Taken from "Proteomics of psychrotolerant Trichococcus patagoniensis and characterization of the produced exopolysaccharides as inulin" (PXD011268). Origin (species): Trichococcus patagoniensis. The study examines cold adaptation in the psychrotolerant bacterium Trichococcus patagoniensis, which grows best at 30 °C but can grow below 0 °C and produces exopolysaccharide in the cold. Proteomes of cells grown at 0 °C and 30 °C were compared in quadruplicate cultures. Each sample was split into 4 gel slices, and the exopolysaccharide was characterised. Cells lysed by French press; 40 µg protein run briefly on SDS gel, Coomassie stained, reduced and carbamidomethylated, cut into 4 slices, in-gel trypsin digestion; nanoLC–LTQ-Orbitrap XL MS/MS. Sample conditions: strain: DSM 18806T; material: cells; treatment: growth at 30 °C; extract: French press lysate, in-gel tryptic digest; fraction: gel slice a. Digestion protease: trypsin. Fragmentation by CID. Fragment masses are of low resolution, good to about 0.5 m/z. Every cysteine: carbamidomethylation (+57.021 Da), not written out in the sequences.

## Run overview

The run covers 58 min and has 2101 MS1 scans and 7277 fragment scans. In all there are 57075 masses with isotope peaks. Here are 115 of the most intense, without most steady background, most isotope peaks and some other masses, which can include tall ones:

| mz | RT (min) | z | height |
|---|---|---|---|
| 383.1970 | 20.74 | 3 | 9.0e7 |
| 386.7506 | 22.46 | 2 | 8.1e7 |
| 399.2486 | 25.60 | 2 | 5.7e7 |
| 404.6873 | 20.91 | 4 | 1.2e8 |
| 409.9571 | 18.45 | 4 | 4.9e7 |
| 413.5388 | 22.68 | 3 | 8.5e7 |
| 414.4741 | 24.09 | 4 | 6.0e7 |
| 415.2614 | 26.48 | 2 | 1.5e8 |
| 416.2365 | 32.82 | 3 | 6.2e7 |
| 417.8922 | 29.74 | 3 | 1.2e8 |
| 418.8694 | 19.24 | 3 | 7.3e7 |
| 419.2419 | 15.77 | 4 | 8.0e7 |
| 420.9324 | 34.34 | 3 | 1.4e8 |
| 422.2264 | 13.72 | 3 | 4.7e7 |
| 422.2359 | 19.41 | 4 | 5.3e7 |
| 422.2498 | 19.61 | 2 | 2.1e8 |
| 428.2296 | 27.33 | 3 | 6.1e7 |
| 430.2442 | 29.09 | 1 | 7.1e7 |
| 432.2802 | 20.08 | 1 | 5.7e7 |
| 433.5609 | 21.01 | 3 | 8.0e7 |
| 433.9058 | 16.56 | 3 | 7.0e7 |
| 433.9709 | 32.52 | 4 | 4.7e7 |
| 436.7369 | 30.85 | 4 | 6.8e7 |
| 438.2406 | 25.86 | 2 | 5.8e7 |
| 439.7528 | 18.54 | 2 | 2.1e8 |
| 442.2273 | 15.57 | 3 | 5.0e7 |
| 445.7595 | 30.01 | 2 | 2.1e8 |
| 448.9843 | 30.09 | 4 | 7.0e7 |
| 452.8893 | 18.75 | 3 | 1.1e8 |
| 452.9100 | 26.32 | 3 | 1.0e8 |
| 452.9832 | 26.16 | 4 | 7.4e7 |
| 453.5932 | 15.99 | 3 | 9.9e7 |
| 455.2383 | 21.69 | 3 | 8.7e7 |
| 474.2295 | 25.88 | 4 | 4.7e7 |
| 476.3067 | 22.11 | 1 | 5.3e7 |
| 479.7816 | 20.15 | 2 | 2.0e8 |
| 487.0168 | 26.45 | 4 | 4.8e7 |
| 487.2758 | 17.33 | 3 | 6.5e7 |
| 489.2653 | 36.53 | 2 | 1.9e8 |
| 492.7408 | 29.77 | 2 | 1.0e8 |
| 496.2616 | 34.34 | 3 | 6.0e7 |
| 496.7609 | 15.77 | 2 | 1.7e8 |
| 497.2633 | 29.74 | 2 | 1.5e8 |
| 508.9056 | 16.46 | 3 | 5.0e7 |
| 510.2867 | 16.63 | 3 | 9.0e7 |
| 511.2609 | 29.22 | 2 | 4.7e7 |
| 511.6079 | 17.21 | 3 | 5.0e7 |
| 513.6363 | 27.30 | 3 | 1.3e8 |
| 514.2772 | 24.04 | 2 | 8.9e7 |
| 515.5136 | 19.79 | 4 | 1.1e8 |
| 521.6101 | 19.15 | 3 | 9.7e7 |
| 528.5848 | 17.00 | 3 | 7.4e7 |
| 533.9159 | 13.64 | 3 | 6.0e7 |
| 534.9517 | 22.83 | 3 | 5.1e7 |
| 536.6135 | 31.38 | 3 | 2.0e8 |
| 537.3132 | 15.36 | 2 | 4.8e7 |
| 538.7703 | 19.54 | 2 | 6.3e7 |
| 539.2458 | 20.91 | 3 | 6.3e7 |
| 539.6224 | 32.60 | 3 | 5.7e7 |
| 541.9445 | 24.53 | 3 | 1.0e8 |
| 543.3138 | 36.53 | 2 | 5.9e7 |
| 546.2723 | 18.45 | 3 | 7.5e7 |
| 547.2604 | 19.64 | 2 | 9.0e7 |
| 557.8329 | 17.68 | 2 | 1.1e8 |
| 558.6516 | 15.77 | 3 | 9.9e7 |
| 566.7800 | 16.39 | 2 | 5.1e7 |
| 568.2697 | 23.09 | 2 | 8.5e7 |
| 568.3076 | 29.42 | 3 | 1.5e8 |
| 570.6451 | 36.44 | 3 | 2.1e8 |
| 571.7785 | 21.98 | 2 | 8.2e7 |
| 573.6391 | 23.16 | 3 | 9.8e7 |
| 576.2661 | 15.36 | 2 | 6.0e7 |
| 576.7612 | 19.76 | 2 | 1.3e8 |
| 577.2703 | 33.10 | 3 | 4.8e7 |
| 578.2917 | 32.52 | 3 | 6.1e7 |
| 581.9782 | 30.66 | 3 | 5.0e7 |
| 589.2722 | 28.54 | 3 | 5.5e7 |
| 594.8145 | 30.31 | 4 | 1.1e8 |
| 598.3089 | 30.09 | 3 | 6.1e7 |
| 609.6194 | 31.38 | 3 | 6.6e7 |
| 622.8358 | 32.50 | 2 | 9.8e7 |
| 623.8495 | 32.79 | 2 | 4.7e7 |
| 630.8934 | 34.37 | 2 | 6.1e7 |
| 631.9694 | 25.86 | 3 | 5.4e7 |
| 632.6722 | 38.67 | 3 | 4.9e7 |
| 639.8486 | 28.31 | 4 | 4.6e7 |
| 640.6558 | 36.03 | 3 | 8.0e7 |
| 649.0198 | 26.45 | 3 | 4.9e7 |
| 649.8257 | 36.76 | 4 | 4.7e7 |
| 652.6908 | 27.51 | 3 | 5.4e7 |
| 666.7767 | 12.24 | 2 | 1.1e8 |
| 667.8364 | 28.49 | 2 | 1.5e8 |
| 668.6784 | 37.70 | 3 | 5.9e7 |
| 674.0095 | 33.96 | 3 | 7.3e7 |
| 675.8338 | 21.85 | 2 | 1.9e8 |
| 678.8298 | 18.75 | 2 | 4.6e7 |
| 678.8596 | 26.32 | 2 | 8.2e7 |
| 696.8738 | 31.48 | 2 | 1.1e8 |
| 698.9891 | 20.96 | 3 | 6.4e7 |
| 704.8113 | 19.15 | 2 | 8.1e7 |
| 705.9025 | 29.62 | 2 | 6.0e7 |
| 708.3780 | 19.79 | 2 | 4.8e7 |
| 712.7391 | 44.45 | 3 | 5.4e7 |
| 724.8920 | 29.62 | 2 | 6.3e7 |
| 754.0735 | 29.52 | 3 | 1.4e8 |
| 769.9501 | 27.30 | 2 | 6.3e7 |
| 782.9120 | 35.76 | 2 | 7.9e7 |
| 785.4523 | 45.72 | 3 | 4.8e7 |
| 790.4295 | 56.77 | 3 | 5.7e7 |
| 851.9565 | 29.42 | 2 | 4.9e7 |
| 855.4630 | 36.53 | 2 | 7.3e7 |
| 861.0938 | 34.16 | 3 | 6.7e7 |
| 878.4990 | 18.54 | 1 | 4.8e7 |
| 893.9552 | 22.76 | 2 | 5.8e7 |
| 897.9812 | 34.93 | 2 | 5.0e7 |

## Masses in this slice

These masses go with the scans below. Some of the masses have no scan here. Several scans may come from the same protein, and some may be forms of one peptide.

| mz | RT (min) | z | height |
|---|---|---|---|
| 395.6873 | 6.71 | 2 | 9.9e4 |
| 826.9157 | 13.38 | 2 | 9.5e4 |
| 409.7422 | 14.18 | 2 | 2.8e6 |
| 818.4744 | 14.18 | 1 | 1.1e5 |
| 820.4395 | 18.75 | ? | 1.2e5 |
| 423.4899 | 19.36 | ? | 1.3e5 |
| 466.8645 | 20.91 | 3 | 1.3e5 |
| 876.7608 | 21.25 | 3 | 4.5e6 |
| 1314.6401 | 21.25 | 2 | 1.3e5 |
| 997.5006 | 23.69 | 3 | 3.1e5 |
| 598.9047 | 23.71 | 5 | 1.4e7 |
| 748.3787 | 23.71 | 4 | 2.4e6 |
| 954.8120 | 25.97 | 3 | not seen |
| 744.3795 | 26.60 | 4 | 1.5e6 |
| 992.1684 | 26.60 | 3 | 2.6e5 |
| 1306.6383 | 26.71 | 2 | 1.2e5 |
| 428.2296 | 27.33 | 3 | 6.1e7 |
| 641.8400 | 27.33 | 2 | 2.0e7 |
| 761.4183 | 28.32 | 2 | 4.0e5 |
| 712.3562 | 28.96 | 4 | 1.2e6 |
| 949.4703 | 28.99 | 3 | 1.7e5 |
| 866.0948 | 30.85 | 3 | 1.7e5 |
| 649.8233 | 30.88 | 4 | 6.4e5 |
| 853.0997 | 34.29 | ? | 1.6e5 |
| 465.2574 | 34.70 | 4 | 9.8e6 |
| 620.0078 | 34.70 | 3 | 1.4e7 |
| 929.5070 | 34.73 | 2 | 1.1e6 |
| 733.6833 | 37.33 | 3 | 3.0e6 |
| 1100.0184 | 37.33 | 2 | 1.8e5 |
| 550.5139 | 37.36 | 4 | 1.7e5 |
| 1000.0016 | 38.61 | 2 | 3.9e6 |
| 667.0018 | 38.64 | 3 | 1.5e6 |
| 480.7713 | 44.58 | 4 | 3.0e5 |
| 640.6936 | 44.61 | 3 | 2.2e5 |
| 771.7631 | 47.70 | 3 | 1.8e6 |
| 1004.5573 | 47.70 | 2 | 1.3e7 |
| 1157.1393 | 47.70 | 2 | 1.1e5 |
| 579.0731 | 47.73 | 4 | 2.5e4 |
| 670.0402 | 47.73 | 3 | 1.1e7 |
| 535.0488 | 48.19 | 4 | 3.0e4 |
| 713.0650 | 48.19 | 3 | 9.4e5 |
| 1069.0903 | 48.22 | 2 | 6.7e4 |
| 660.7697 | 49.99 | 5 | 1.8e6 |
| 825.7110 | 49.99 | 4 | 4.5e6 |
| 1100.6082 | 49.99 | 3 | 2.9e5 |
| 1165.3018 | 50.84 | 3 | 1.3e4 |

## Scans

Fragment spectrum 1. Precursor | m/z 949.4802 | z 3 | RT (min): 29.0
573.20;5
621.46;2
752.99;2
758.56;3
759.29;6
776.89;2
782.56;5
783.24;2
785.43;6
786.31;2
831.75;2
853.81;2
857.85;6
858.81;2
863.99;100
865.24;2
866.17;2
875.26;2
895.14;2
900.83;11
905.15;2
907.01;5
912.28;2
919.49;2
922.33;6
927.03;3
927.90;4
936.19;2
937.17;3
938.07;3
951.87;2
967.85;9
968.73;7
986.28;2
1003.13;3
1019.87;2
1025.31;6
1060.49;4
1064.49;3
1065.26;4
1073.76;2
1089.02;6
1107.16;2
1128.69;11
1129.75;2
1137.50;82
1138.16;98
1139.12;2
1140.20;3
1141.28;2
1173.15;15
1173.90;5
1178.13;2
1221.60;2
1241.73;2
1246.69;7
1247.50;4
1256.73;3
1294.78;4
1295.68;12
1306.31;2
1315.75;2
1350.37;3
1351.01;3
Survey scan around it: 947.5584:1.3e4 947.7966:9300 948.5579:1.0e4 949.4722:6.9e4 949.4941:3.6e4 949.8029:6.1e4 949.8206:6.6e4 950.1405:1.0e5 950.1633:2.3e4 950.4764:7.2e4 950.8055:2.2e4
Best hit: AGEPFAPGANPMHGRDTHGALASLSSVAK
Reliability: 99%
Runners-up: none
From: Formate acetyltransferase (C8U37_10827, A0A2T5IKY9)
Annotation: 863.99 y(26)+++, 1137.50 y(23)++, 1173.15 y(24)++, 1128.69 y(23)-H2O++, 900.83 b(28)+++ or y(27)-H2O+++, 967.85 y(19)++, 1246.69 y(25)++, 1025.31 y(20)++, 1089.02 y(22)++, 785.43 y(16)++, 573.20 b(6)

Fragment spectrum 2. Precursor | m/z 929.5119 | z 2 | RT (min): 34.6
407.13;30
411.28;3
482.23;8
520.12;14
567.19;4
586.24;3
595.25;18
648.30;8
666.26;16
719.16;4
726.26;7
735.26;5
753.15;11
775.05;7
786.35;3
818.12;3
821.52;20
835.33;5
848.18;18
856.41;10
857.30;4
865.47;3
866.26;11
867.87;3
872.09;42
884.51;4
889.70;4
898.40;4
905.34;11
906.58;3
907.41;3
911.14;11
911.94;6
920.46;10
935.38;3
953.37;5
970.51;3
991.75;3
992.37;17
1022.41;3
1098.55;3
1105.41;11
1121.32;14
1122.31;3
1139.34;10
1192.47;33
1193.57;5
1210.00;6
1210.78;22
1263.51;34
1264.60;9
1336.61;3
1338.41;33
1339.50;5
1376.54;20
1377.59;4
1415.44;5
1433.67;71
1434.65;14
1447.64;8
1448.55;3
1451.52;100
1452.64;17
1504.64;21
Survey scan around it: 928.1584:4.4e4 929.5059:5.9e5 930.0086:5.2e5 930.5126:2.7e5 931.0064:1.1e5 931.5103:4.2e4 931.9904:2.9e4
Best hit: DTHGALASLSSVAKIPYK
Reliability: 99%
Runners-up: none
From: Formate acetyltransferase (C8U37_10827, A0A2T5IKY9)
Annotation: 1451.52 b(15), 1433.67 b(15)-H2O, 872.09 y(17)++, 1263.51 y(12), 1192.47 y(11), 1338.41 b(14), 407.13 y(3), 1504.64 y(15), 821.52 y(16)++, 1376.54 y(13), 595.25 b(6), 848.18 b(9)-H2O, 992.37 y(9), 1452.64 b(15) 13C, 666.26 b(7), 520.12 y(4), 1121.32 b(12)-H2O, 1434.65 b(15)-H2O 13C, 866.26 b(9), 905.34 y(8), 753.15 b(8), 1105.41 y(10), 1139.34 b(12), 920.46 prec-H2O++, 856.41 b(17)++, 1264.60 y(12) 13C, 648.30 y(5), 1447.64 y(14), 1339.50 b(14) 13C, 1193.57 y(11) 13C, 735.26 b(8)-H2O, 953.37 b(10), 719.16 y(6), 567.19 a(6), 1377.59 y(13) 13C, 1122.31 b(12)-H2O 13C, 1022.41 b(11)-H2O, 1448.55 y(14) 13C, 935.38 b(10)-H2O

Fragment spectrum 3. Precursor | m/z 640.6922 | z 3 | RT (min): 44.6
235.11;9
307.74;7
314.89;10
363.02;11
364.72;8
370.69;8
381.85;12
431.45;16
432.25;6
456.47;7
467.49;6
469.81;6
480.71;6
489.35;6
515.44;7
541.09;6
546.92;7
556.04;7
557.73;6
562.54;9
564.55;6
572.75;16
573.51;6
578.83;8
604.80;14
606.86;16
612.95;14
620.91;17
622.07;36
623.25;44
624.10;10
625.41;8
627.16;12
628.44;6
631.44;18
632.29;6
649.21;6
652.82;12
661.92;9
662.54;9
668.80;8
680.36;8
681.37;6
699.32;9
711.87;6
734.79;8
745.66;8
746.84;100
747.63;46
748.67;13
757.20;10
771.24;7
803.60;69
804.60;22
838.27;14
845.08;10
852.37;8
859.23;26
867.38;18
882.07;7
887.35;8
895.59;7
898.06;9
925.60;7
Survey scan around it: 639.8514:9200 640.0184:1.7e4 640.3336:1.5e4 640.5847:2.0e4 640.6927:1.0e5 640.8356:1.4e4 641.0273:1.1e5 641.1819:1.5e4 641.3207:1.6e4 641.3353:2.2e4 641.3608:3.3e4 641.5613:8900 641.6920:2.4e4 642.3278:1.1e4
Best hit: ADQIGIDLLKQYMGKVK
Reliability: 99%
Runners-up: none
From: Formate acetyltransferase (C8U37_10827, A0A2T5IKY9)
Annotation: 746.84 y(13)++, 803.60 y(14)++, 867.38 y(15)++, 431.45 y(4), 838.27 b(15)++, 604.80 y(10)++, 661.92 y(11)++, 562.54 y(5), 578.83 y(15)+++, 745.66 b(13)++

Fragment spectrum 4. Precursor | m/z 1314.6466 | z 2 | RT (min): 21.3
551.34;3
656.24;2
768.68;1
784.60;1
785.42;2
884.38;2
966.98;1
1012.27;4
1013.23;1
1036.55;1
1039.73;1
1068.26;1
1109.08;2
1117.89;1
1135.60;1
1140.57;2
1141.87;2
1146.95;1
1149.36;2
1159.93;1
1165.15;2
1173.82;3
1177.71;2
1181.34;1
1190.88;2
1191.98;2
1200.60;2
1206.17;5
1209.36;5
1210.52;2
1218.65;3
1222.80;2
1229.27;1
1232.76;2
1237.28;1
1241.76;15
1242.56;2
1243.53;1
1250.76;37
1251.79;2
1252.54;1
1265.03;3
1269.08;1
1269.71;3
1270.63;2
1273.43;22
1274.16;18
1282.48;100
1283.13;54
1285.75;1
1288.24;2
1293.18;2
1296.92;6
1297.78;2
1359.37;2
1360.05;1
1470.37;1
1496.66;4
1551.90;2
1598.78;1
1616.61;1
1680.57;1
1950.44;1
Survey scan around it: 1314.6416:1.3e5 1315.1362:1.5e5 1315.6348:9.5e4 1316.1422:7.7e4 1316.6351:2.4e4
Best hit: ALGREEEVQKENLTAM[Oxidation]M[Oxidation]DGYIAK
Reliability: 90%
Runners-up: none
From: Formate acetyltransferase (C8U37_10827, A0A2T5IKY9)
Annotation: 1241.76 b(22)++, 1206.17 b(21)++, 1496.66 b(13), 1012.27 b(9), 551.34 y(5), 1269.71 b(11), 1140.57 b(10), 884.38 b(8), 1270.63 b(11) 13C, 1013.23 b(9) 13C

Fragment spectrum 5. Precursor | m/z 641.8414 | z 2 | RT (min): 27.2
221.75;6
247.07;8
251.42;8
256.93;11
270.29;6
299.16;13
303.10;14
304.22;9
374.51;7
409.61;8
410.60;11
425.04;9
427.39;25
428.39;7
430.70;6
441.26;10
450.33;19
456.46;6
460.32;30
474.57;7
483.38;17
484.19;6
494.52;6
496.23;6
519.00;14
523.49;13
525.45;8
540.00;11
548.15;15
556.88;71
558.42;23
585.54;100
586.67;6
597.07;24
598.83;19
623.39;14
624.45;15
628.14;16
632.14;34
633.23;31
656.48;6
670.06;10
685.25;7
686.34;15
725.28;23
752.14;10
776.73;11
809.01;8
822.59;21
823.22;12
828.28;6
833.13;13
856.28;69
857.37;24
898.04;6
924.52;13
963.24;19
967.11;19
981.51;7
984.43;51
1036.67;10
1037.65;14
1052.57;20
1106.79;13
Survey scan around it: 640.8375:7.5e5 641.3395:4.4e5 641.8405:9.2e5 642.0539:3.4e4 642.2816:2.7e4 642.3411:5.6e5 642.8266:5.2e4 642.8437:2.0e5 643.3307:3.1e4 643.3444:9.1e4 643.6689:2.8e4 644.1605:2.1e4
Best hit: IGKQMQFFGAR
Reliability: 99%
Runners-up: none
From: Formate acetyltransferase (C8U37_10827, A0A2T5IKY9)
Annotation: 585.54 y(10)++, 556.88 y(9)++, 856.28 y(7), 984.43 y(8), 427.39 b(4), 597.07 y(5), 857.37 y(7) 13C, 725.28 y(6), 558.42 b(5), 450.33 y(4), 686.34 b(6), 1037.65 b(9), 303.10 y(3), 299.16 b(3), 428.39 b(4) 13C

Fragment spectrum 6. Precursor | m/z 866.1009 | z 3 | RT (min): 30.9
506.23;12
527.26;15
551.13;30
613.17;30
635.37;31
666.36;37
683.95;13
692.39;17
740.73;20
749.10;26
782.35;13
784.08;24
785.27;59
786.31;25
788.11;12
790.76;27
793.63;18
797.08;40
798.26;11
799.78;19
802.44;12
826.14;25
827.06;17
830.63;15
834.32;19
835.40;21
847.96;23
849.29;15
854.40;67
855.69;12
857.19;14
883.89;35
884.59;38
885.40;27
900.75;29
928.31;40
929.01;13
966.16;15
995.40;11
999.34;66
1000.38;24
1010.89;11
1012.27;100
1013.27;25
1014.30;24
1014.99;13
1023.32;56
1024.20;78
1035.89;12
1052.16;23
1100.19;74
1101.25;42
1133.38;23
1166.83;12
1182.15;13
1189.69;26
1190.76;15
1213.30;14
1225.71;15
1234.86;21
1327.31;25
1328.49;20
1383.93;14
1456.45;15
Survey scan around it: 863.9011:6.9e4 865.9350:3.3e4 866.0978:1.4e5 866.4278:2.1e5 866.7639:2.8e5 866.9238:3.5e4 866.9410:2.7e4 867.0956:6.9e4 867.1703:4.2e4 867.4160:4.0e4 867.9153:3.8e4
Compared with scan 4, the neutral mass is about 32.00 Da lighter. Recurring here: scan 4's b(9) and y(5). Shifted by that mass, divided by the ion's charge: scan 4's b(22)++ to 1225.71.
Best hit: ALGREEEVQKENLTAMMDGYIAK
Reliability: 99%
Runners-up: none
From: Formate acetyltransferase (C8U37_10827, A0A2T5IKY9)
Annotation: 1012.27 b(9), 1100.19 y(10) or y(19)++, 999.34 y(9), 785.27 b(7), 1023.32 b(18)++, 797.08 y(7), 928.31 y(8), 666.36 y(6), 635.37 b(11)++, 551.13 y(5), 900.75 b(16)++, 749.10 b(13)++, 1013.27 b(9) 13C, 1327.31 y(12), 786.31 b(7) 13C, 1000.38 y(9) 13C, 1052.16 b(19)++, 1133.38 b(20)++, 1328.49 y(12) 13C, 799.78 b(14)++, 692.39 b(12)++, 527.26 b(5), 1456.45 y(13), 1225.71 b(22)++, 966.16 b(17)++, 857.19 y(15)++, 1213.30 y(11), 1035.89 y(18)++, 995.40 b(9)-NH3, 798.26 y(7) 13C

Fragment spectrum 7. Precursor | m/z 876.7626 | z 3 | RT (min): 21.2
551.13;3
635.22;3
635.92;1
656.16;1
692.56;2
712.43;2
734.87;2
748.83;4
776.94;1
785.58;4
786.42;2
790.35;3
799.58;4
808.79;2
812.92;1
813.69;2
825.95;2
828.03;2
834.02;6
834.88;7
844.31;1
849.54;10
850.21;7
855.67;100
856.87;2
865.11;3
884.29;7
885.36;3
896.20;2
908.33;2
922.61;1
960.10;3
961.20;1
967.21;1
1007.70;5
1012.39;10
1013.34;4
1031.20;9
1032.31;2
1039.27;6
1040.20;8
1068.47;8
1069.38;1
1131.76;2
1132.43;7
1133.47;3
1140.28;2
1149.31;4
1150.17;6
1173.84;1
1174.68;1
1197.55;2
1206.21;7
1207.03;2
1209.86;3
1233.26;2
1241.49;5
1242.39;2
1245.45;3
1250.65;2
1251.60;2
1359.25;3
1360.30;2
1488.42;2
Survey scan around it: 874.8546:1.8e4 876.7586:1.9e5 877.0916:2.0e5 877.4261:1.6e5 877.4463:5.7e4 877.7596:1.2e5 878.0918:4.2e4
Same neutral mass as scan 4, in a different charge state and at about the same time. Recurring here: scan 4's b(8), b(9) and y(5).
Best hit: ALGREEEVQKENLTAM[Oxidation]M[Oxidation]DGYIAK
Reliability: 99%
Runners-up: none
From: Formate acetyltransferase (C8U37_10827, A0A2T5IKY9)
Annotation: 1012.39 b(9), 1031.20 y(9), 884.29 b(8), 834.88 b(15)++, 1132.43 y(10), 1039.27 b(18)++, 748.83 b(13)++, 1149.31 b(20)++, 635.22 b(11)++, 1245.45 y(11), 551.13 y(5), 1133.47 y(10) 13C, 885.36 b(8) 13C, 1032.31 y(9) 13C

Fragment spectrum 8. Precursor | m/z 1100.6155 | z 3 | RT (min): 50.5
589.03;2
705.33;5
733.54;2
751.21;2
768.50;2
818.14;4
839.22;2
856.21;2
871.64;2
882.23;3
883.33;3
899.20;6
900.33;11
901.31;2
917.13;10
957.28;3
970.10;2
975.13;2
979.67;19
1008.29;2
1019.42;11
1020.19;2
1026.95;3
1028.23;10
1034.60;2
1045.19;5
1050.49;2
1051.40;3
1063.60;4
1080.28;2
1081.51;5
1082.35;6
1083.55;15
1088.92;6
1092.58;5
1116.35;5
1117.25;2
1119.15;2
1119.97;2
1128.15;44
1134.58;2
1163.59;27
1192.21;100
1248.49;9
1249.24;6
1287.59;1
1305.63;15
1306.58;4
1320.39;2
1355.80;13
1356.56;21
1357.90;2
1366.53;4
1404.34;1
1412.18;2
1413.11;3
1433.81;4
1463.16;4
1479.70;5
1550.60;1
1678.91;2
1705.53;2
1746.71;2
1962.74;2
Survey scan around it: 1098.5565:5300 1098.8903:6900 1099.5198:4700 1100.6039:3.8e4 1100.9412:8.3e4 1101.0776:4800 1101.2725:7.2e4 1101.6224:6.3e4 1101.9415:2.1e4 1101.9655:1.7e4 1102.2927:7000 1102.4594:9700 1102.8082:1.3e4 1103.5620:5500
Best hit: FLNTLTNLGAAPEPNLTVLWSTKLPEGFKK
Reliability: 99%
Runners-up: none
From: Formate acetyltransferase (C8U37_10827, A0A2T5IKY9)
Annotation: 1192.21 y(22)++, 1128.15 y(20)++, 1163.59 y(21)++, 1356.56 y(25)++, 979.67 y(17)++, 1305.63 y(24)++, 1083.55 b(20)++ or y(19)-H2O++, 900.33 b(8)-NH3, 917.13 b(8), 1028.23 b(10)-NH3, 1248.49 y(23)++, 899.20 b(8)-H2O, 1045.19 b(10), 1092.58 y(19)++, 705.33 y(6), 818.14 y(7), 1463.16 y(27)++, 1051.40 y(29)+++, 957.28 b(9)-NH3, 1746.71 y(15), 901.31 b(8)-NH3 13C

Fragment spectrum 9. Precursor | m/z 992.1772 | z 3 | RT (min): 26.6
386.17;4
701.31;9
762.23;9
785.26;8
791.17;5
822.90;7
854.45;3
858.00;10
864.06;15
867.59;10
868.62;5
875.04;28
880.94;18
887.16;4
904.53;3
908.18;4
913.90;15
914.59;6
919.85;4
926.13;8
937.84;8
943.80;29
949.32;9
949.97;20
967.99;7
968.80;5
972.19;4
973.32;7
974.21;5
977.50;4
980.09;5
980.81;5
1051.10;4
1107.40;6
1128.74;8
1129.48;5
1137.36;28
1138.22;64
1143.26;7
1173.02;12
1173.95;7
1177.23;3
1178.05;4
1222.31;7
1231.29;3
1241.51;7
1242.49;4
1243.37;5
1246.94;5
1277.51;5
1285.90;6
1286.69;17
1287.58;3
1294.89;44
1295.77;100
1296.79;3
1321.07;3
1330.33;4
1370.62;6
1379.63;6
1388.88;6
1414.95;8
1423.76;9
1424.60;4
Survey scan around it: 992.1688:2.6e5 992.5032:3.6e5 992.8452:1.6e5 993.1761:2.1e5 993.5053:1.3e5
Compared with scan 1, this peptide measures about 128.09 Da heavier. Recurring here: scan 1's y(19)++, y(24)++ and y(26)+++. Moved by the same mass: scan 1's b(6) to 701.31 (b(7) here).
Best hit: KAGEPFAPGANPMHGRDTHGALASLSSVAK
Reliability: 99%
Runners-up: none
From: Formate acetyltransferase (C8U37_10827, A0A2T5IKY9)
Annotation: 1294.89 y(26)++, 1137.36 b(12) or y(23)++, 864.06 y(26)+++, 1173.02 y(24)++, 867.59 b(17)++, 949.32 y(29)+++, 701.31 b(7), 762.23 y(8), 1423.76 y(29)++, 1241.51 y(13), 967.99 y(19)++

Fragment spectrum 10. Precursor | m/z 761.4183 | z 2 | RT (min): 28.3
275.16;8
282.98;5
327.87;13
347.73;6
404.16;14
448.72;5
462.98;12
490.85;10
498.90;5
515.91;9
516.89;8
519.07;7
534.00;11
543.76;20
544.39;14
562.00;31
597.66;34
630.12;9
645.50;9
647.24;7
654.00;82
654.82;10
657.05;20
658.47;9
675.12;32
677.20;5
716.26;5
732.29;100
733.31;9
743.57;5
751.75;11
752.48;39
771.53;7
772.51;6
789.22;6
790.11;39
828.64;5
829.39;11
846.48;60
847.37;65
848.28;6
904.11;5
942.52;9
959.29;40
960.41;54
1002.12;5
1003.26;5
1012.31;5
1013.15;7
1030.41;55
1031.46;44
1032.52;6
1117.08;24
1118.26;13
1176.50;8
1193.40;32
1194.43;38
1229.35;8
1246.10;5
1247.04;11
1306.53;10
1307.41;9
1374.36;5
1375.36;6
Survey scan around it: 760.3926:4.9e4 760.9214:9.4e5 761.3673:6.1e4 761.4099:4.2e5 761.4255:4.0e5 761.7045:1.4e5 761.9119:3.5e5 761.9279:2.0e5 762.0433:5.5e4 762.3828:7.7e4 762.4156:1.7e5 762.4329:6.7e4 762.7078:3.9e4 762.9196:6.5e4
Best hit: TLLYAIN[Deamidated]GGVDEKK
Reliability: 80%
Runners-up: none
From: Formate acetyltransferase (C8U37_10827, A0A2T5IKY9), if the peptide is right
Annotation: 732.29 y(7), 654.00 y(12)++, 847.37 y(8) or b(8), 960.41 y(9), 790.11 b(7), 752.48 prec-H2O++, 1194.43 y(11), 597.66 y(11)++, 675.12 y(6) or b(6), 562.00 b(5), 657.05 b(6)-H2O or y(6)-H2O, 404.16 y(3), 327.87 b(3), 462.98 a(4), 534.00 a(5), 829.39 b(8)-H2O or y(8)-H2O, 490.85 b(4), 733.31 y(7) 13C, 1176.50 y(11)-H2O, 275.16 y(2), 1229.35 b(12)-H2O, 519.07 y(4), 647.24 a(6), 1375.36 b(13)

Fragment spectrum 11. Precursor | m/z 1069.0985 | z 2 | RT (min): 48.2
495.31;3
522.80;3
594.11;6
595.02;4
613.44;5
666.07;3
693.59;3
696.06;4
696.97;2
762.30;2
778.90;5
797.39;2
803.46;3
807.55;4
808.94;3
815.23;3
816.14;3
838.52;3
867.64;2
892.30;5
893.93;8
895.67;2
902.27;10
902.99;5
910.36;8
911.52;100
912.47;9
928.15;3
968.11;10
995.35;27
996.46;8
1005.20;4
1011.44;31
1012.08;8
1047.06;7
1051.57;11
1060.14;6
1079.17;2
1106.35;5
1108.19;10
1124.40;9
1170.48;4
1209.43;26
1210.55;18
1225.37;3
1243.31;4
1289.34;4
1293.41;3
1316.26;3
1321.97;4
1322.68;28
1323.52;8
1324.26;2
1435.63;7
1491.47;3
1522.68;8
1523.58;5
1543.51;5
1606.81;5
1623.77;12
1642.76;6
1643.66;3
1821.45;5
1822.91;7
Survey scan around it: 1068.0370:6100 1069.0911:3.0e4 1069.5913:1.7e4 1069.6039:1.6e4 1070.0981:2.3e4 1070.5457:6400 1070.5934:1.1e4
Best hit: N[Deamidated]SIPTTSILTITSNVVYGKK
Reliability: 98%
Runners-up: none
From: Formate acetyltransferase (C8U37_10827, A0A2T5IKY9)
Annotation: 911.52 y(17)++, 1011.44 y(19)++ or b(10)-H2O, 1322.68 y(12), 995.35 y(9), 1209.43 y(11), 1210.55 y(11) 13C, 1623.77 y(15), 1108.19 y(10), 902.27 y(17)-H2O++, 968.11 y(18)++, 1124.40 b(11)-H2O, 1323.52 y(12) 13C, 996.46 y(9) 13C, 1522.68 y(14), 910.36 b(9)-H2O, 1435.63 y(13), 1642.76 b(16), 594.11 y(5), 1523.58 y(14) 13C, 1543.51 b(15), 1606.81 y(15)-NH3, 1243.31 b(12), 815.23 b(8), 928.15 b(9), 1643.66 b(16) 13C, 1225.37 b(12)-H2O, 797.39 b(8)-H2O

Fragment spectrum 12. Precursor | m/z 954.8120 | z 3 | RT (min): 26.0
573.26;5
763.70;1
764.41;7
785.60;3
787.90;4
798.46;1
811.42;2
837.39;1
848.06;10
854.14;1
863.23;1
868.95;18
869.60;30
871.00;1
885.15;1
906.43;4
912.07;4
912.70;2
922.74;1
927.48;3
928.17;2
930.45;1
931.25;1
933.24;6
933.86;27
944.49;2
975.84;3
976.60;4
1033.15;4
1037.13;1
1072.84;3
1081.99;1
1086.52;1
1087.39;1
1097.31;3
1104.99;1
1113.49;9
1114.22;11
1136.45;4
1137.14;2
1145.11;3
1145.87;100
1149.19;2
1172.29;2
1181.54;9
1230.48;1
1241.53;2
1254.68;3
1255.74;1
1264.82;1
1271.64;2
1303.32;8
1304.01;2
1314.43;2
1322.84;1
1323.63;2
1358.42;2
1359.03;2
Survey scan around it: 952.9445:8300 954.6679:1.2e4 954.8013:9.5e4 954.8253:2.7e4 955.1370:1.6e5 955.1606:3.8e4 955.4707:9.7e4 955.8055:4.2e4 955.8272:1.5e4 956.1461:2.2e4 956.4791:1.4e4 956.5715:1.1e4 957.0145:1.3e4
Against scan 1, this peptide measures about 16.00 Da heavier. Recurring here: that scan's b(6) and y(16)++. Shifted by that mass, divided by the ion's charge: that scan's y(20)++ to 1033.15, y(22)++ to 1097.31, y(23)++ to 1145.87, y(24)++ to 1181.54, y(25)++ to 1254.68.
Best hit: AGEPFAPGANPM[Oxidation]HGRDTHGALASLSSVAK
Reliability: 99%
Runners-up: none
From: Formate acetyltransferase (C8U37_10827, A0A2T5IKY9)
Annotation: 1145.87 y(23)++, 1181.54 y(24)++, 1303.32 y(26)++, 573.26 b(6), 1033.15 y(20)++, 787.90 y(24)+++, 1254.68 y(25)++, 1097.31 y(22)++, 927.48 y(18)++, 785.60 y(16)++, 811.42 b(16)++

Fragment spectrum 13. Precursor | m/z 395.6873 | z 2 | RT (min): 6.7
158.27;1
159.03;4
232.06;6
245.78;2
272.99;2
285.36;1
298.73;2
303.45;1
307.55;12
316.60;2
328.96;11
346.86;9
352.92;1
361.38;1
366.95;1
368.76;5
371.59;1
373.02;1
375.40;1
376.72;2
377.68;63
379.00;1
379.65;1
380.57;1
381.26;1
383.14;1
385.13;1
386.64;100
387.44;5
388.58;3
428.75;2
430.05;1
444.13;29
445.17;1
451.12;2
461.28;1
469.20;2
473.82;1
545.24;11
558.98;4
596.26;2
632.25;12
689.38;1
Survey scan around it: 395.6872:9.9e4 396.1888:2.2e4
Best hit: TGSTPDGR
Reliability: 99%
Runners-up: none
From: Formate acetyltransferase (C8U37_10827, A0A2T5IKY9)
Annotation: 386.64 prec-H2O++, 444.13 y(4) or b(5), 632.25 y(6), 307.55 y(6)-H2O++, 328.96 b(4)-H2O or y(3)-H2O, 545.24 y(5), 232.06 y(2), 159.03 b(2), 316.60 y(6)++, 272.99 y(5)++

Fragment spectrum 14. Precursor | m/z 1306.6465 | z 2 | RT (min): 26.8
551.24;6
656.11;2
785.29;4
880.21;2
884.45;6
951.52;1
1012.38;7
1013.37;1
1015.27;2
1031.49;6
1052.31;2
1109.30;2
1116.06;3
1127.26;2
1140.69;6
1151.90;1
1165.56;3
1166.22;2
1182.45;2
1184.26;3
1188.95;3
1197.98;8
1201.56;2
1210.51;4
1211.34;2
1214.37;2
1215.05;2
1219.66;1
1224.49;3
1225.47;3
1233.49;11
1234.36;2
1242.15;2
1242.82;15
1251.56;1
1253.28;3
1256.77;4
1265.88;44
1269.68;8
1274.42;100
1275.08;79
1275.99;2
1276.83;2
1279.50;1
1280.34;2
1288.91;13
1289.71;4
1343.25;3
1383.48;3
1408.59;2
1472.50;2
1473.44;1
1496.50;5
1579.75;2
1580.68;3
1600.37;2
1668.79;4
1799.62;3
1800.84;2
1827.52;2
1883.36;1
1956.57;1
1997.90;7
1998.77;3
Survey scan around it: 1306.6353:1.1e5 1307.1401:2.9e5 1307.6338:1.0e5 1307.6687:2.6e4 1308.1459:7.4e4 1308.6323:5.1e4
Compared with scan 7, this peptide measures about 15.99 Da lighter. Shared peaks include scan 7's b(8), b(9) and y(5). Shifted by that mass: scan 7's y(9) to 1015.27.
Best hit: ALGREEEVQKENLTAMM[Oxidation]DGYIAK
Reliability: 70%
Runners-up: ALGREEEVQKENLTAM[Oxidation]MDGYIAK (prob. 25%)
The doubt is over which residue is modified.
From: Formate acetyltransferase (C8U37_10827, A0A2T5IKY9)
Annotation (best match): 1233.49 b(22)++, 1269.68 b(11), 1012.38 b(9), 1140.69 b(10), 884.45 b(8), 551.24 y(5), 1496.50 b(13), 785.29 b(7), 1668.79 b(15), 1383.48 b(12), 1799.62 b(16), 1580.68 b(14)-NH3, 1472.50 y(13), 1015.27 y(9), 1579.75 b(14)-H2O, 1473.44 y(13) 13C, 1251.56 b(11)-H2O, 1013.37 b(9) 13C

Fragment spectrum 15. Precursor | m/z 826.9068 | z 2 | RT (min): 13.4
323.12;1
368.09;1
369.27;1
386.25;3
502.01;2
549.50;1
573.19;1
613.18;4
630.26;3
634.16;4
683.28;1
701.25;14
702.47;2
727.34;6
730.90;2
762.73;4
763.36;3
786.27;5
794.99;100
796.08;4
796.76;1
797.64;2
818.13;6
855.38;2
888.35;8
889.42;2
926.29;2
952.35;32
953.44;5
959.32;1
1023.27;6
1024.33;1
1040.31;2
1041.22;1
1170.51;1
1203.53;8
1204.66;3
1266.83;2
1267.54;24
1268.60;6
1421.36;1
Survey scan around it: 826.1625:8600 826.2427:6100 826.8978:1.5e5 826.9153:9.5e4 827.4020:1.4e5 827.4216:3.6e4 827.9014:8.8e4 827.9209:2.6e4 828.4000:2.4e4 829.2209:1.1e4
Best hit: KAGEPFAPGANPM[Oxidation]HGR
Reliability: 99%
Runners-up: none
From: Formate acetyltransferase (C8U37_10827, A0A2T5IKY9)
Annotation: 952.35 y(9), 1267.54 y(12), 701.25 b(7), 1268.60 y(12) 13C, 953.44 y(9) 13C, 762.73 y(15)++, 386.25 b(4), 630.26 b(6), 1040.31 b(11), 1041.22 b(11) 13C, 683.28 b(7)-H2O, 368.09 b(4)-H2O

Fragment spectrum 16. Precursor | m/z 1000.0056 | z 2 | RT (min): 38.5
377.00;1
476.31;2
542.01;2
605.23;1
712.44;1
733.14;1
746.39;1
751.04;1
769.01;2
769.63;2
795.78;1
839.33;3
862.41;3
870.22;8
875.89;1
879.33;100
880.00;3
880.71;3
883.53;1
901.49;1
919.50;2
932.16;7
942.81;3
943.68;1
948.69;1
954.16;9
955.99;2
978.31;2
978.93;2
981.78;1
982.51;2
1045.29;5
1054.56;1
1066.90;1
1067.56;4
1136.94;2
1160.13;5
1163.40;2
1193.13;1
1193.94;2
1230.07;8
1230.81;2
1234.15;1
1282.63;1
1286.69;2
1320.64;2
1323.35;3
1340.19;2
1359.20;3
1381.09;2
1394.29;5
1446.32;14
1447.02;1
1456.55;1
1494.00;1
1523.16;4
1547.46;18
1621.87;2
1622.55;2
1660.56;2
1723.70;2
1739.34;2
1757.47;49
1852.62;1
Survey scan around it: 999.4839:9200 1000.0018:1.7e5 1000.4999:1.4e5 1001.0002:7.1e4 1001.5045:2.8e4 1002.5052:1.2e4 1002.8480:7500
Best hit: LQPITSEYLDYAEVTEK
Reliability: 99%
Runners-up: none
From: Formate acetyltransferase (C8U37_10827, A0A2T5IKY9)
Annotation: 879.33 y(15)++, 1757.47 y(15), 1547.46 y(13), 1446.32 y(12), 954.16 y(8), 870.22 y(15)-H2O++, 932.16 b(8), 1045.29 b(9), 1160.13 b(10), 1394.29 b(12), 1359.20 y(11), 839.33 y(7), 1323.35 b(11), 769.01 b(7)

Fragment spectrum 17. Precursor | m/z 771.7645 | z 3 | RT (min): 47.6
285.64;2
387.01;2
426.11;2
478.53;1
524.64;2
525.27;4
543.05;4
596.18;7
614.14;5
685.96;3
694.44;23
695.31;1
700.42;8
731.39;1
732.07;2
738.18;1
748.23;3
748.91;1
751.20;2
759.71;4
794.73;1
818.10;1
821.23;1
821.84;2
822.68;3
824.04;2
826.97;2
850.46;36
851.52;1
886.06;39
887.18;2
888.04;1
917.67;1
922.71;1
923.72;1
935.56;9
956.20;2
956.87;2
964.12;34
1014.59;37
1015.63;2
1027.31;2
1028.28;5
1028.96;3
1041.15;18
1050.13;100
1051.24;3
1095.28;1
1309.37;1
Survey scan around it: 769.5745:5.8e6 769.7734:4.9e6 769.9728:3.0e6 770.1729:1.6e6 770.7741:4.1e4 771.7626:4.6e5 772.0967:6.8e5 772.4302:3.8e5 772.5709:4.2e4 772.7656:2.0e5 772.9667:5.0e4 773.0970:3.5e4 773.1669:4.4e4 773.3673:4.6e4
Best hit: TLATGVAGFSVTIDSLSAIKYAK
Reliability: 90%
Runners-up: none
From: Formate acetyltransferase (C8U37_10827, A0A2T5IKY9)
Annotation: 1050.13 y(21)++, 886.06 y(17)++, 1014.59 y(20)++, 850.46 y(16)++, 964.12 y(19)++, 694.44 y(21)-H2O+++, 1041.15 y(21)-H2O++, 935.56 y(18)++, 700.42 y(21)+++, 614.14 b(7), 525.27 b(6)-H2O, 748.23 y(14)++, 821.84 y(15)++

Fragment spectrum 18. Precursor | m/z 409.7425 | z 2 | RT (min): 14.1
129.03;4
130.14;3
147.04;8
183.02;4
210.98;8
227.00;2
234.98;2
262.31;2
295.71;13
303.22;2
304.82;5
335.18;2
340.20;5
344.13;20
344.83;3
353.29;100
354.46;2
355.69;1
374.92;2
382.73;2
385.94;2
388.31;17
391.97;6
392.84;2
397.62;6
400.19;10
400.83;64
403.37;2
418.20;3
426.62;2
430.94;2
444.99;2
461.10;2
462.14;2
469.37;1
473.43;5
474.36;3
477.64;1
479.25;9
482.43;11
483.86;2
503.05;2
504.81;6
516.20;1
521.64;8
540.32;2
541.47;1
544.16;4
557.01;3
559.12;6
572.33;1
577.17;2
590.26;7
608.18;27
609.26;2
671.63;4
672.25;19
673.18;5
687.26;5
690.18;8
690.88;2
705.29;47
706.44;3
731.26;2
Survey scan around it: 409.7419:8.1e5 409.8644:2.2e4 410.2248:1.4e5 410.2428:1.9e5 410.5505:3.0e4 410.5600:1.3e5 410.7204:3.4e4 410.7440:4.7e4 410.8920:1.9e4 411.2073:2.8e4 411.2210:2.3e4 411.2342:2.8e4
Best hit: LPEGFKK
Reliability: 90%
Runners-up: none
From: Formate acetyltransferase (C8U37_10827, A0A2T5IKY9)
Annotation: 353.29 y(6)++, 400.83 prec-H2O++, 705.29 y(6), 608.18 y(5), 344.13 y(6)-H2O++, 672.25 b(6), 295.71 y(5)-H2O++, 479.25 y(4), 210.98 b(2), 147.04 y(1), 590.26 y(5)-H2O, 340.20 b(3), 673.18 b(6) 13C, 687.26 y(6)-H2O, 544.16 b(5), 183.02 a(2), 129.03 y(1)-H2O, 706.44 y(6) 13C, 609.26 y(5) 13C

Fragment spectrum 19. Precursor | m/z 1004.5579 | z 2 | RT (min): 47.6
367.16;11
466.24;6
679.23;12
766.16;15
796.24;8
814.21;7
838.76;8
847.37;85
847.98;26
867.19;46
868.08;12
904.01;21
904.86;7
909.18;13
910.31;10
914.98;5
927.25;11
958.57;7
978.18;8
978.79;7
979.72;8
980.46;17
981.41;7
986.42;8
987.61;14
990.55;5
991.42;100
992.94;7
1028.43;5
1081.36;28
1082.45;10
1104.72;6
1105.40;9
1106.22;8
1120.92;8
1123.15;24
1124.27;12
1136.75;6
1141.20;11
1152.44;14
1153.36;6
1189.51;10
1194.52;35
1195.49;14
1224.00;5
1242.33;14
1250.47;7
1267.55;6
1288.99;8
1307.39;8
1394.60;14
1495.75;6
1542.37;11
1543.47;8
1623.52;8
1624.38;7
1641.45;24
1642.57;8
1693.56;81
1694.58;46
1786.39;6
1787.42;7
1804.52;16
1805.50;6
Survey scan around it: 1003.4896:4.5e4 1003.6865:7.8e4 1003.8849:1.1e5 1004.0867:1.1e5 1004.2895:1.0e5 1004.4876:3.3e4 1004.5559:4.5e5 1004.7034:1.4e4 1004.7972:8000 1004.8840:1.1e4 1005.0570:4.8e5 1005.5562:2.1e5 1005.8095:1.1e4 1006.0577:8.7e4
Best hit: NSIPTTSILTITSNVVYGK
Reliability: 99%
Runners-up: none
From: Formate acetyltransferase (C8U37_10827, A0A2T5IKY9)
Annotation: 847.37 y(16)++, 1693.56 y(16), 1694.58 y(16) 13C, 867.19 y(8), 1194.52 y(11), 1081.36 y(10), 1641.45 b(16), 904.01 y(17)++, 980.46 y(9), 1804.52 b(17), 766.16 y(7), 1195.49 y(11) 13C, 1394.60 y(13), 1242.33 b(12), 909.18 b(9)-H2O, 868.08 y(8) 13C, 679.23 y(6), 1141.20 b(11), 927.25 b(9), 367.16 y(3), 1542.37 b(15), 1082.45 y(10) 13C, 1307.39 y(12), 1623.52 b(16)-H2O, 1543.47 b(15) 13C, 1642.57 b(16) 13C, 796.24 b(8)-H2O, 981.41 y(9) 13C, 1624.38 b(16)-H2O 13C, 814.21 b(8), 1495.75 y(14), 466.24 y(4), 1805.50 b(17) 13C, 1028.43 b(10)

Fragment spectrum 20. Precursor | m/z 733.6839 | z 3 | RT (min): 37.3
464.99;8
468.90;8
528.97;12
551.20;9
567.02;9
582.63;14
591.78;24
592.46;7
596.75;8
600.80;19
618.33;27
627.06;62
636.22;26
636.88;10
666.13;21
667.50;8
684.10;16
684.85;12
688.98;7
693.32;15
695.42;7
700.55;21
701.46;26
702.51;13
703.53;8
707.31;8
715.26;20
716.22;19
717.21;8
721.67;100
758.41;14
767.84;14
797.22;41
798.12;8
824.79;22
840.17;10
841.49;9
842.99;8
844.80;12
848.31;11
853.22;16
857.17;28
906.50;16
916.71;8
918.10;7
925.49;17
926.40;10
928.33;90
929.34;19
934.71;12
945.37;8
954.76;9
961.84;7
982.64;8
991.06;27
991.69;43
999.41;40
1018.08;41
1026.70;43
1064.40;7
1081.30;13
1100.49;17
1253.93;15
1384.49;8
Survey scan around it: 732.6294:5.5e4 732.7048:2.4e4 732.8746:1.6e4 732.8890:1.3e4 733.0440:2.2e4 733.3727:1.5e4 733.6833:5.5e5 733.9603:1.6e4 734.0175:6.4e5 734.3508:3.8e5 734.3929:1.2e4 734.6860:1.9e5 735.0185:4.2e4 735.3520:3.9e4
Relative to scan 6, the neutral mass is about 397.25 Da lighter. Recurring here: scan 6's y(5), y(6), y(7), y(8), y(9) and y(15)++. Moved by the same mass, divided by the ion's charge: scan 6's b(14)++ to 600.80 (b(10)++ here), b(18)++ to 824.79 (b(14)++ here), b(19)++ to 853.22 (b(15)++ here), b(20)++ to 934.71 (b(16)++ here).
Best hit: EEEVQKENLTAMMDGYIAK
Reliability: 99%
Runners-up: none
From: Formate acetyltransferase (C8U37_10827, A0A2T5IKY9)
Annotation: 928.33 y(8), 991.69 b(17)++, 1026.70 b(18)++ or y(18)-H2O++, 1018.08 b(18)-H2O++, 797.22 y(7), 999.41 y(9), 857.17 y(15)++, 636.22 b(11)++, 591.78 b(10)-H2O++, 824.79 b(14)++, 666.13 y(6), 715.26 a(6), 600.80 b(10)++, 929.34 y(8) 13C, 1100.49 y(10), 853.22 b(15)++, 906.50 y(16)++, 758.41 b(13)-H2O++, 528.97 y(14)+++, 934.71 b(16)++, 551.20 y(5), 798.12 y(7) 13C, 961.84 y(17)-H2O++

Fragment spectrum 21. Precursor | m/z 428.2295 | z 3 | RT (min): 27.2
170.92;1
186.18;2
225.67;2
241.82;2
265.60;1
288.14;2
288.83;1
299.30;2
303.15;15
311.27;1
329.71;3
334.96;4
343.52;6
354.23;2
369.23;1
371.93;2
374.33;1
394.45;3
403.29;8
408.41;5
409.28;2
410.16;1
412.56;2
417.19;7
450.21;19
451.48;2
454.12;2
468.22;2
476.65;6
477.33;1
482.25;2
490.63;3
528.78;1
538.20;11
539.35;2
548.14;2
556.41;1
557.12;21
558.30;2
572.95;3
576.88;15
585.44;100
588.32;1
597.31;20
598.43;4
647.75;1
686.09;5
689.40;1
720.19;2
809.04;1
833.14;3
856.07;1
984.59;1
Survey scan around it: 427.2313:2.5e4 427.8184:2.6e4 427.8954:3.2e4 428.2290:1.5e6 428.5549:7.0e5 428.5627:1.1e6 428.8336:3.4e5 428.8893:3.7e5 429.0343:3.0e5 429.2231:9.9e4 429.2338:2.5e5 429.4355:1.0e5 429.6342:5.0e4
Same neutral mass as scan 5, in a different charge state and at about the same time. The peaks in common include scan 5's y(3), y(4), y(5), y(9)++ and y(10)++.
Best hit: IGKQMQFFGAR
Reliability: 99%
Runners-up: none
From: Formate acetyltransferase (C8U37_10827, A0A2T5IKY9)
Annotation: 585.44 y(10)++, 557.12 y(9)++, 597.31 y(5), 450.21 y(4), 303.15 y(3), 576.88 y(10)-NH3++, 417.19 b(7)++, 343.52 b(6)++, 408.41 b(7)-H2O++, 598.43 y(5) 13C, 490.63 b(8)++

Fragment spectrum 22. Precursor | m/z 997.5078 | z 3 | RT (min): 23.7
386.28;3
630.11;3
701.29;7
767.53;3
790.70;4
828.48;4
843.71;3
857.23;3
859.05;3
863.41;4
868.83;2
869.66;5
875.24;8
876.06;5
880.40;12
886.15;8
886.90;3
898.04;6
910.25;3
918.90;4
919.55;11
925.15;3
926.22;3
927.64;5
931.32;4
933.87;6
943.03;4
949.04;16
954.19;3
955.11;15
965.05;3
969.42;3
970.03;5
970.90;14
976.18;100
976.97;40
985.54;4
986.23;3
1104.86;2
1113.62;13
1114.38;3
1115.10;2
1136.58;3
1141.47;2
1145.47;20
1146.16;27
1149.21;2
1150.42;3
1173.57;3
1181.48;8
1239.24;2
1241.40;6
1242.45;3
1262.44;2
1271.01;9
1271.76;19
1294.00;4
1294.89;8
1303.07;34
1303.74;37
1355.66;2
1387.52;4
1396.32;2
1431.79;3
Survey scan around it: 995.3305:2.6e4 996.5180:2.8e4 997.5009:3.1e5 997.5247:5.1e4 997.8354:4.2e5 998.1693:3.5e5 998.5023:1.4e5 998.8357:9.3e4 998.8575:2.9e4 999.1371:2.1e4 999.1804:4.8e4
Compared with scan 9, this peptide measures about 15.99 Da heavier. Shared peaks include scan 9's b(7). Shifted by that mass, divided by the ion's charge: scan 9's y(19)++ to 976.18, y(26)++ to 1303.07, y(29)++ to 1431.79.
Best hit: KAGEPFAPGANPM[Oxidation]HGRDTHGALASLSSVAK
Reliability: 90%
Runners-up: none
From: Formate acetyltransferase (C8U37_10827, A0A2T5IKY9)
Annotation: 976.18 y(19)++, 1303.07 y(26)++, 1145.47 y(23)++, 886.15 b(27)-H2O+++, 701.29 b(7), 1150.42 b(23)++, 1431.79 y(29)++, 926.22 b(10), 630.11 b(6)

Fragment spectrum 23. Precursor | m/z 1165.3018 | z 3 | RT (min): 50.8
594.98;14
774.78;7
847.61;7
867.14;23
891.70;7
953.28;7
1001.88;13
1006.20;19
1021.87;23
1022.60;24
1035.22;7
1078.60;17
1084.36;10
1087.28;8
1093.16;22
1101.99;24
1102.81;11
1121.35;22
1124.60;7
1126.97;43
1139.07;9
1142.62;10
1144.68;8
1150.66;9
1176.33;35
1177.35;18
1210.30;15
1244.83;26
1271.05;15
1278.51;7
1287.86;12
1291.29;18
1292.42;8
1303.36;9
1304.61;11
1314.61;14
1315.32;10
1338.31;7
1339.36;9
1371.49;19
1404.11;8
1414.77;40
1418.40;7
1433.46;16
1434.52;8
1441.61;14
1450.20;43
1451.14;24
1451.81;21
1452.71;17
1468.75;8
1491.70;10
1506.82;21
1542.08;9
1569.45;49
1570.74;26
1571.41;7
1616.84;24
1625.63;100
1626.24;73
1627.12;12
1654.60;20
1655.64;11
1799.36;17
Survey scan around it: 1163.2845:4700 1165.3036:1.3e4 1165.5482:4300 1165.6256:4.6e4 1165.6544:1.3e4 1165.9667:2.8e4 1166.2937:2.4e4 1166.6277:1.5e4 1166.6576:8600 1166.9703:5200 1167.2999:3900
Compared with scan 2, the neutral mass is about 1635.87 Da heavier. The peaks in common include scan 2's b(6), b(10) and b(14).
Best hit: DTHGALASLSSVAKIPYKYSLDGISNTFSIIPK
Reliability: 99%
Runners-up: none
From: Formate acetyltransferase (C8U37_10827, A0A2T5IKY9)
Annotation: 1625.63 b(31)++, 1569.45 b(30)++, 1450.20 y(27)++, 1126.97 y(32)+++, 1414.77 y(26)++, 1176.33 y(11), 1244.83 b(24)++, 1570.74 y(30)++, 1101.99 b(21)++, 1616.84 b(31)-H2O++, 1021.87 y(18)++, 1121.35 b(12)-H2O, 1506.82 y(28)++, 1654.60 y(15), 1371.49 y(25)++, 1006.20 y(9), 1177.35 y(11) 13C, 1291.29 y(12), 1078.60 y(19)++, 1433.46 b(15)-H2O, 1210.30 b(13), 1271.05 y(23)++, 1314.61 y(24)++, 594.98 b(6), 1001.88 b(19)++, 1287.86 b(25)++, 1655.64 y(15) 13C, 1491.70 y(14), 1142.62 y(20)++, 1542.08 y(29)++, 1292.42 y(12) 13C, 953.28 b(10), 891.70 y(16)++, 1338.31 b(14), 774.78 b(16)++

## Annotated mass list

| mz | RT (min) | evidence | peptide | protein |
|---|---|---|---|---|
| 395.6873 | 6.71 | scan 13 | TGSTPDGR | Formate acetyltransferase (A0A2T5IKY9) |
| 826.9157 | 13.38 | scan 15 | KAGEPFAPGANPM[Oxidation]HGR | Formate acetyltransferase (A0A2T5IKY9) |
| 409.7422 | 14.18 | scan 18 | LPEGFKK | Formate acetyltransferase (A0A2T5IKY9) |
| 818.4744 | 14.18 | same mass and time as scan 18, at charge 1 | LPEGFKK | Formate acetyltransferase (A0A2T5IKY9) |
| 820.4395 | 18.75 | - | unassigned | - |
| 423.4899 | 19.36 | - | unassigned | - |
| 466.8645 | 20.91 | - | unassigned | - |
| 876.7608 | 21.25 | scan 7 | ALGREEEVQKENLTAM[Oxidation]M[Oxidation]DGYIAK | Formate acetyltransferase (A0A2T5IKY9) |
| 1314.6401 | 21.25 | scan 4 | ALGREEEVQKENLTAM[Oxidation]M[Oxidation]DGYIAK | Formate acetyltransferase (A0A2T5IKY9) |
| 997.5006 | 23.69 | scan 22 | KAGEPFAPGANPM[Oxidation]HGRDTHGALASLSSVAK | Formate acetyltransferase (A0A2T5IKY9) |
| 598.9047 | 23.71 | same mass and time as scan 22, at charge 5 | KAGEPFAPGANPM[Oxidation]HGRDTHGALASLSSVAK | Formate acetyltransferase (A0A2T5IKY9) |
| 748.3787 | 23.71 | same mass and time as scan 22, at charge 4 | KAGEPFAPGANPM[Oxidation]HGRDTHGALASLSSVAK | Formate acetyltransferase (A0A2T5IKY9) |
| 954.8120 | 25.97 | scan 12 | AGEPFAPGANPM[Oxidation]HGRDTHGALASLSSVAK | Formate acetyltransferase (A0A2T5IKY9) |
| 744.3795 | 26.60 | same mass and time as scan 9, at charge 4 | KAGEPFAPGANPMHGRDTHGALASLSSVAK | Formate acetyltransferase (A0A2T5IKY9) |
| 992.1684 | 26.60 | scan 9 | KAGEPFAPGANPMHGRDTHGALASLSSVAK | Formate acetyltransferase (A0A2T5IKY9) |
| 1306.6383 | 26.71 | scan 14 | ALGREEEVQKENLTAMM[Oxidation]DGYIAK (site uncertain) | Formate acetyltransferase (A0A2T5IKY9) |
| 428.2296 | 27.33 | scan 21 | IGKQMQFFGAR | Formate acetyltransferase (A0A2T5IKY9) |
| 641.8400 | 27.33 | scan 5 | IGKQMQFFGAR | Formate acetyltransferase (A0A2T5IKY9) |
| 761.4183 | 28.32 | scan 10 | TLLYAIN[Deamidated]GGVDEKK (uncertain) | Formate acetyltransferase (A0A2T5IKY9), if the peptide is right |
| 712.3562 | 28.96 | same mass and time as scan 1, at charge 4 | AGEPFAPGANPMHGRDTHGALASLSSVAK | Formate acetyltransferase (A0A2T5IKY9) |
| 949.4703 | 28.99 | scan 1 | AGEPFAPGANPMHGRDTHGALASLSSVAK | Formate acetyltransferase (A0A2T5IKY9) |
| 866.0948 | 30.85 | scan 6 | ALGREEEVQKENLTAMMDGYIAK | Formate acetyltransferase (A0A2T5IKY9) |
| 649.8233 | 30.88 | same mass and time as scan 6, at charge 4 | ALGREEEVQKENLTAMMDGYIAK | Formate acetyltransferase (A0A2T5IKY9) |
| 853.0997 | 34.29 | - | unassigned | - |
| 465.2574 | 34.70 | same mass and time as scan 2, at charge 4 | DTHGALASLSSVAKIPYK | Formate acetyltransferase (A0A2T5IKY9) |
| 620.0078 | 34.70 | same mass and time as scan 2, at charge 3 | DTHGALASLSSVAKIPYK | Formate acetyltransferase (A0A2T5IKY9) |
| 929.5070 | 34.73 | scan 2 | DTHGALASLSSVAKIPYK | Formate acetyltransferase (A0A2T5IKY9) |
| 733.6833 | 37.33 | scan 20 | EEEVQKENLTAMMDGYIAK | Formate acetyltransferase (A0A2T5IKY9) |
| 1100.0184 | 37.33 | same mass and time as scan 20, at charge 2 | EEEVQKENLTAMMDGYIAK | Formate acetyltransferase (A0A2T5IKY9) |
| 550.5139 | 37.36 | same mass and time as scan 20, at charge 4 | EEEVQKENLTAMMDGYIAK | Formate acetyltransferase (A0A2T5IKY9) |
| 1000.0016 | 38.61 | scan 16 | LQPITSEYLDYAEVTEK | Formate acetyltransferase (A0A2T5IKY9) |
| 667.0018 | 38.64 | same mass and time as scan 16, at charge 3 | LQPITSEYLDYAEVTEK | Formate acetyltransferase (A0A2T5IKY9) |
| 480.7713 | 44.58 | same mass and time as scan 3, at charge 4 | ADQIGIDLLKQYMGKVK | Formate acetyltransferase (A0A2T5IKY9) |
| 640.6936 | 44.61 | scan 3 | ADQIGIDLLKQYMGKVK | Formate acetyltransferase (A0A2T5IKY9) |
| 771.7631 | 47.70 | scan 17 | TLATGVAGFSVTIDSLSAIKYAK | Formate acetyltransferase (A0A2T5IKY9) |
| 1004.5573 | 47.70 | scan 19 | NSIPTTSILTITSNVVYGK | Formate acetyltransferase (A0A2T5IKY9) |
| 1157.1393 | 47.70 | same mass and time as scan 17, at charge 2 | TLATGVAGFSVTIDSLSAIKYAK | Formate acetyltransferase (A0A2T5IKY9) |
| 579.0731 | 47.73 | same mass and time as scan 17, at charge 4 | TLATGVAGFSVTIDSLSAIKYAK | Formate acetyltransferase (A0A2T5IKY9) |
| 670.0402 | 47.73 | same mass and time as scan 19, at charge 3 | NSIPTTSILTITSNVVYGK | Formate acetyltransferase (A0A2T5IKY9) |
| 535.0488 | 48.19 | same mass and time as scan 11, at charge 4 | N[Deamidated]SIPTTSILTITSNVVYGKK | Formate acetyltransferase (A0A2T5IKY9) |
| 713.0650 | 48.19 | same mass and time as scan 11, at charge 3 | N[Deamidated]SIPTTSILTITSNVVYGKK | Formate acetyltransferase (A0A2T5IKY9) |
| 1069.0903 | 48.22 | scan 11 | N[Deamidated]SIPTTSILTITSNVVYGKK | Formate acetyltransferase (A0A2T5IKY9) |
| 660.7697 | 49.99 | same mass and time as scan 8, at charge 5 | FLNTLTNLGAAPEPNLTVLWSTKLPEGFKK | Formate acetyltransferase (A0A2T5IKY9) |
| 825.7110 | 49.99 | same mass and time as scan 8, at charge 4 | FLNTLTNLGAAPEPNLTVLWSTKLPEGFKK | Formate acetyltransferase (A0A2T5IKY9) |
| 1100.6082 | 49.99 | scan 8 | FLNTLTNLGAAPEPNLTVLWSTKLPEGFKK | Formate acetyltransferase (A0A2T5IKY9) |
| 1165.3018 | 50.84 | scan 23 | DTHGALASLSSVAKIPYKYSLDGISNTFSIIPK | Formate acetyltransferase (A0A2T5IKY9) |

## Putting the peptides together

- Scans 1, 2, 3, 4, 5, 6, 7, 8, 9, 11, 12, 13, 14, 15, 16, 17, 18, 19, 20, 21, 22 and 23: 16 peptides of Formate acetyltransferase (C8U37_10827, A0A2T5IKY9). These scans cover residues 345-374, 413-423, 450-466, 509-531, 561-577 and 584-683 of its 742 residues. Scan 10 may belong here too.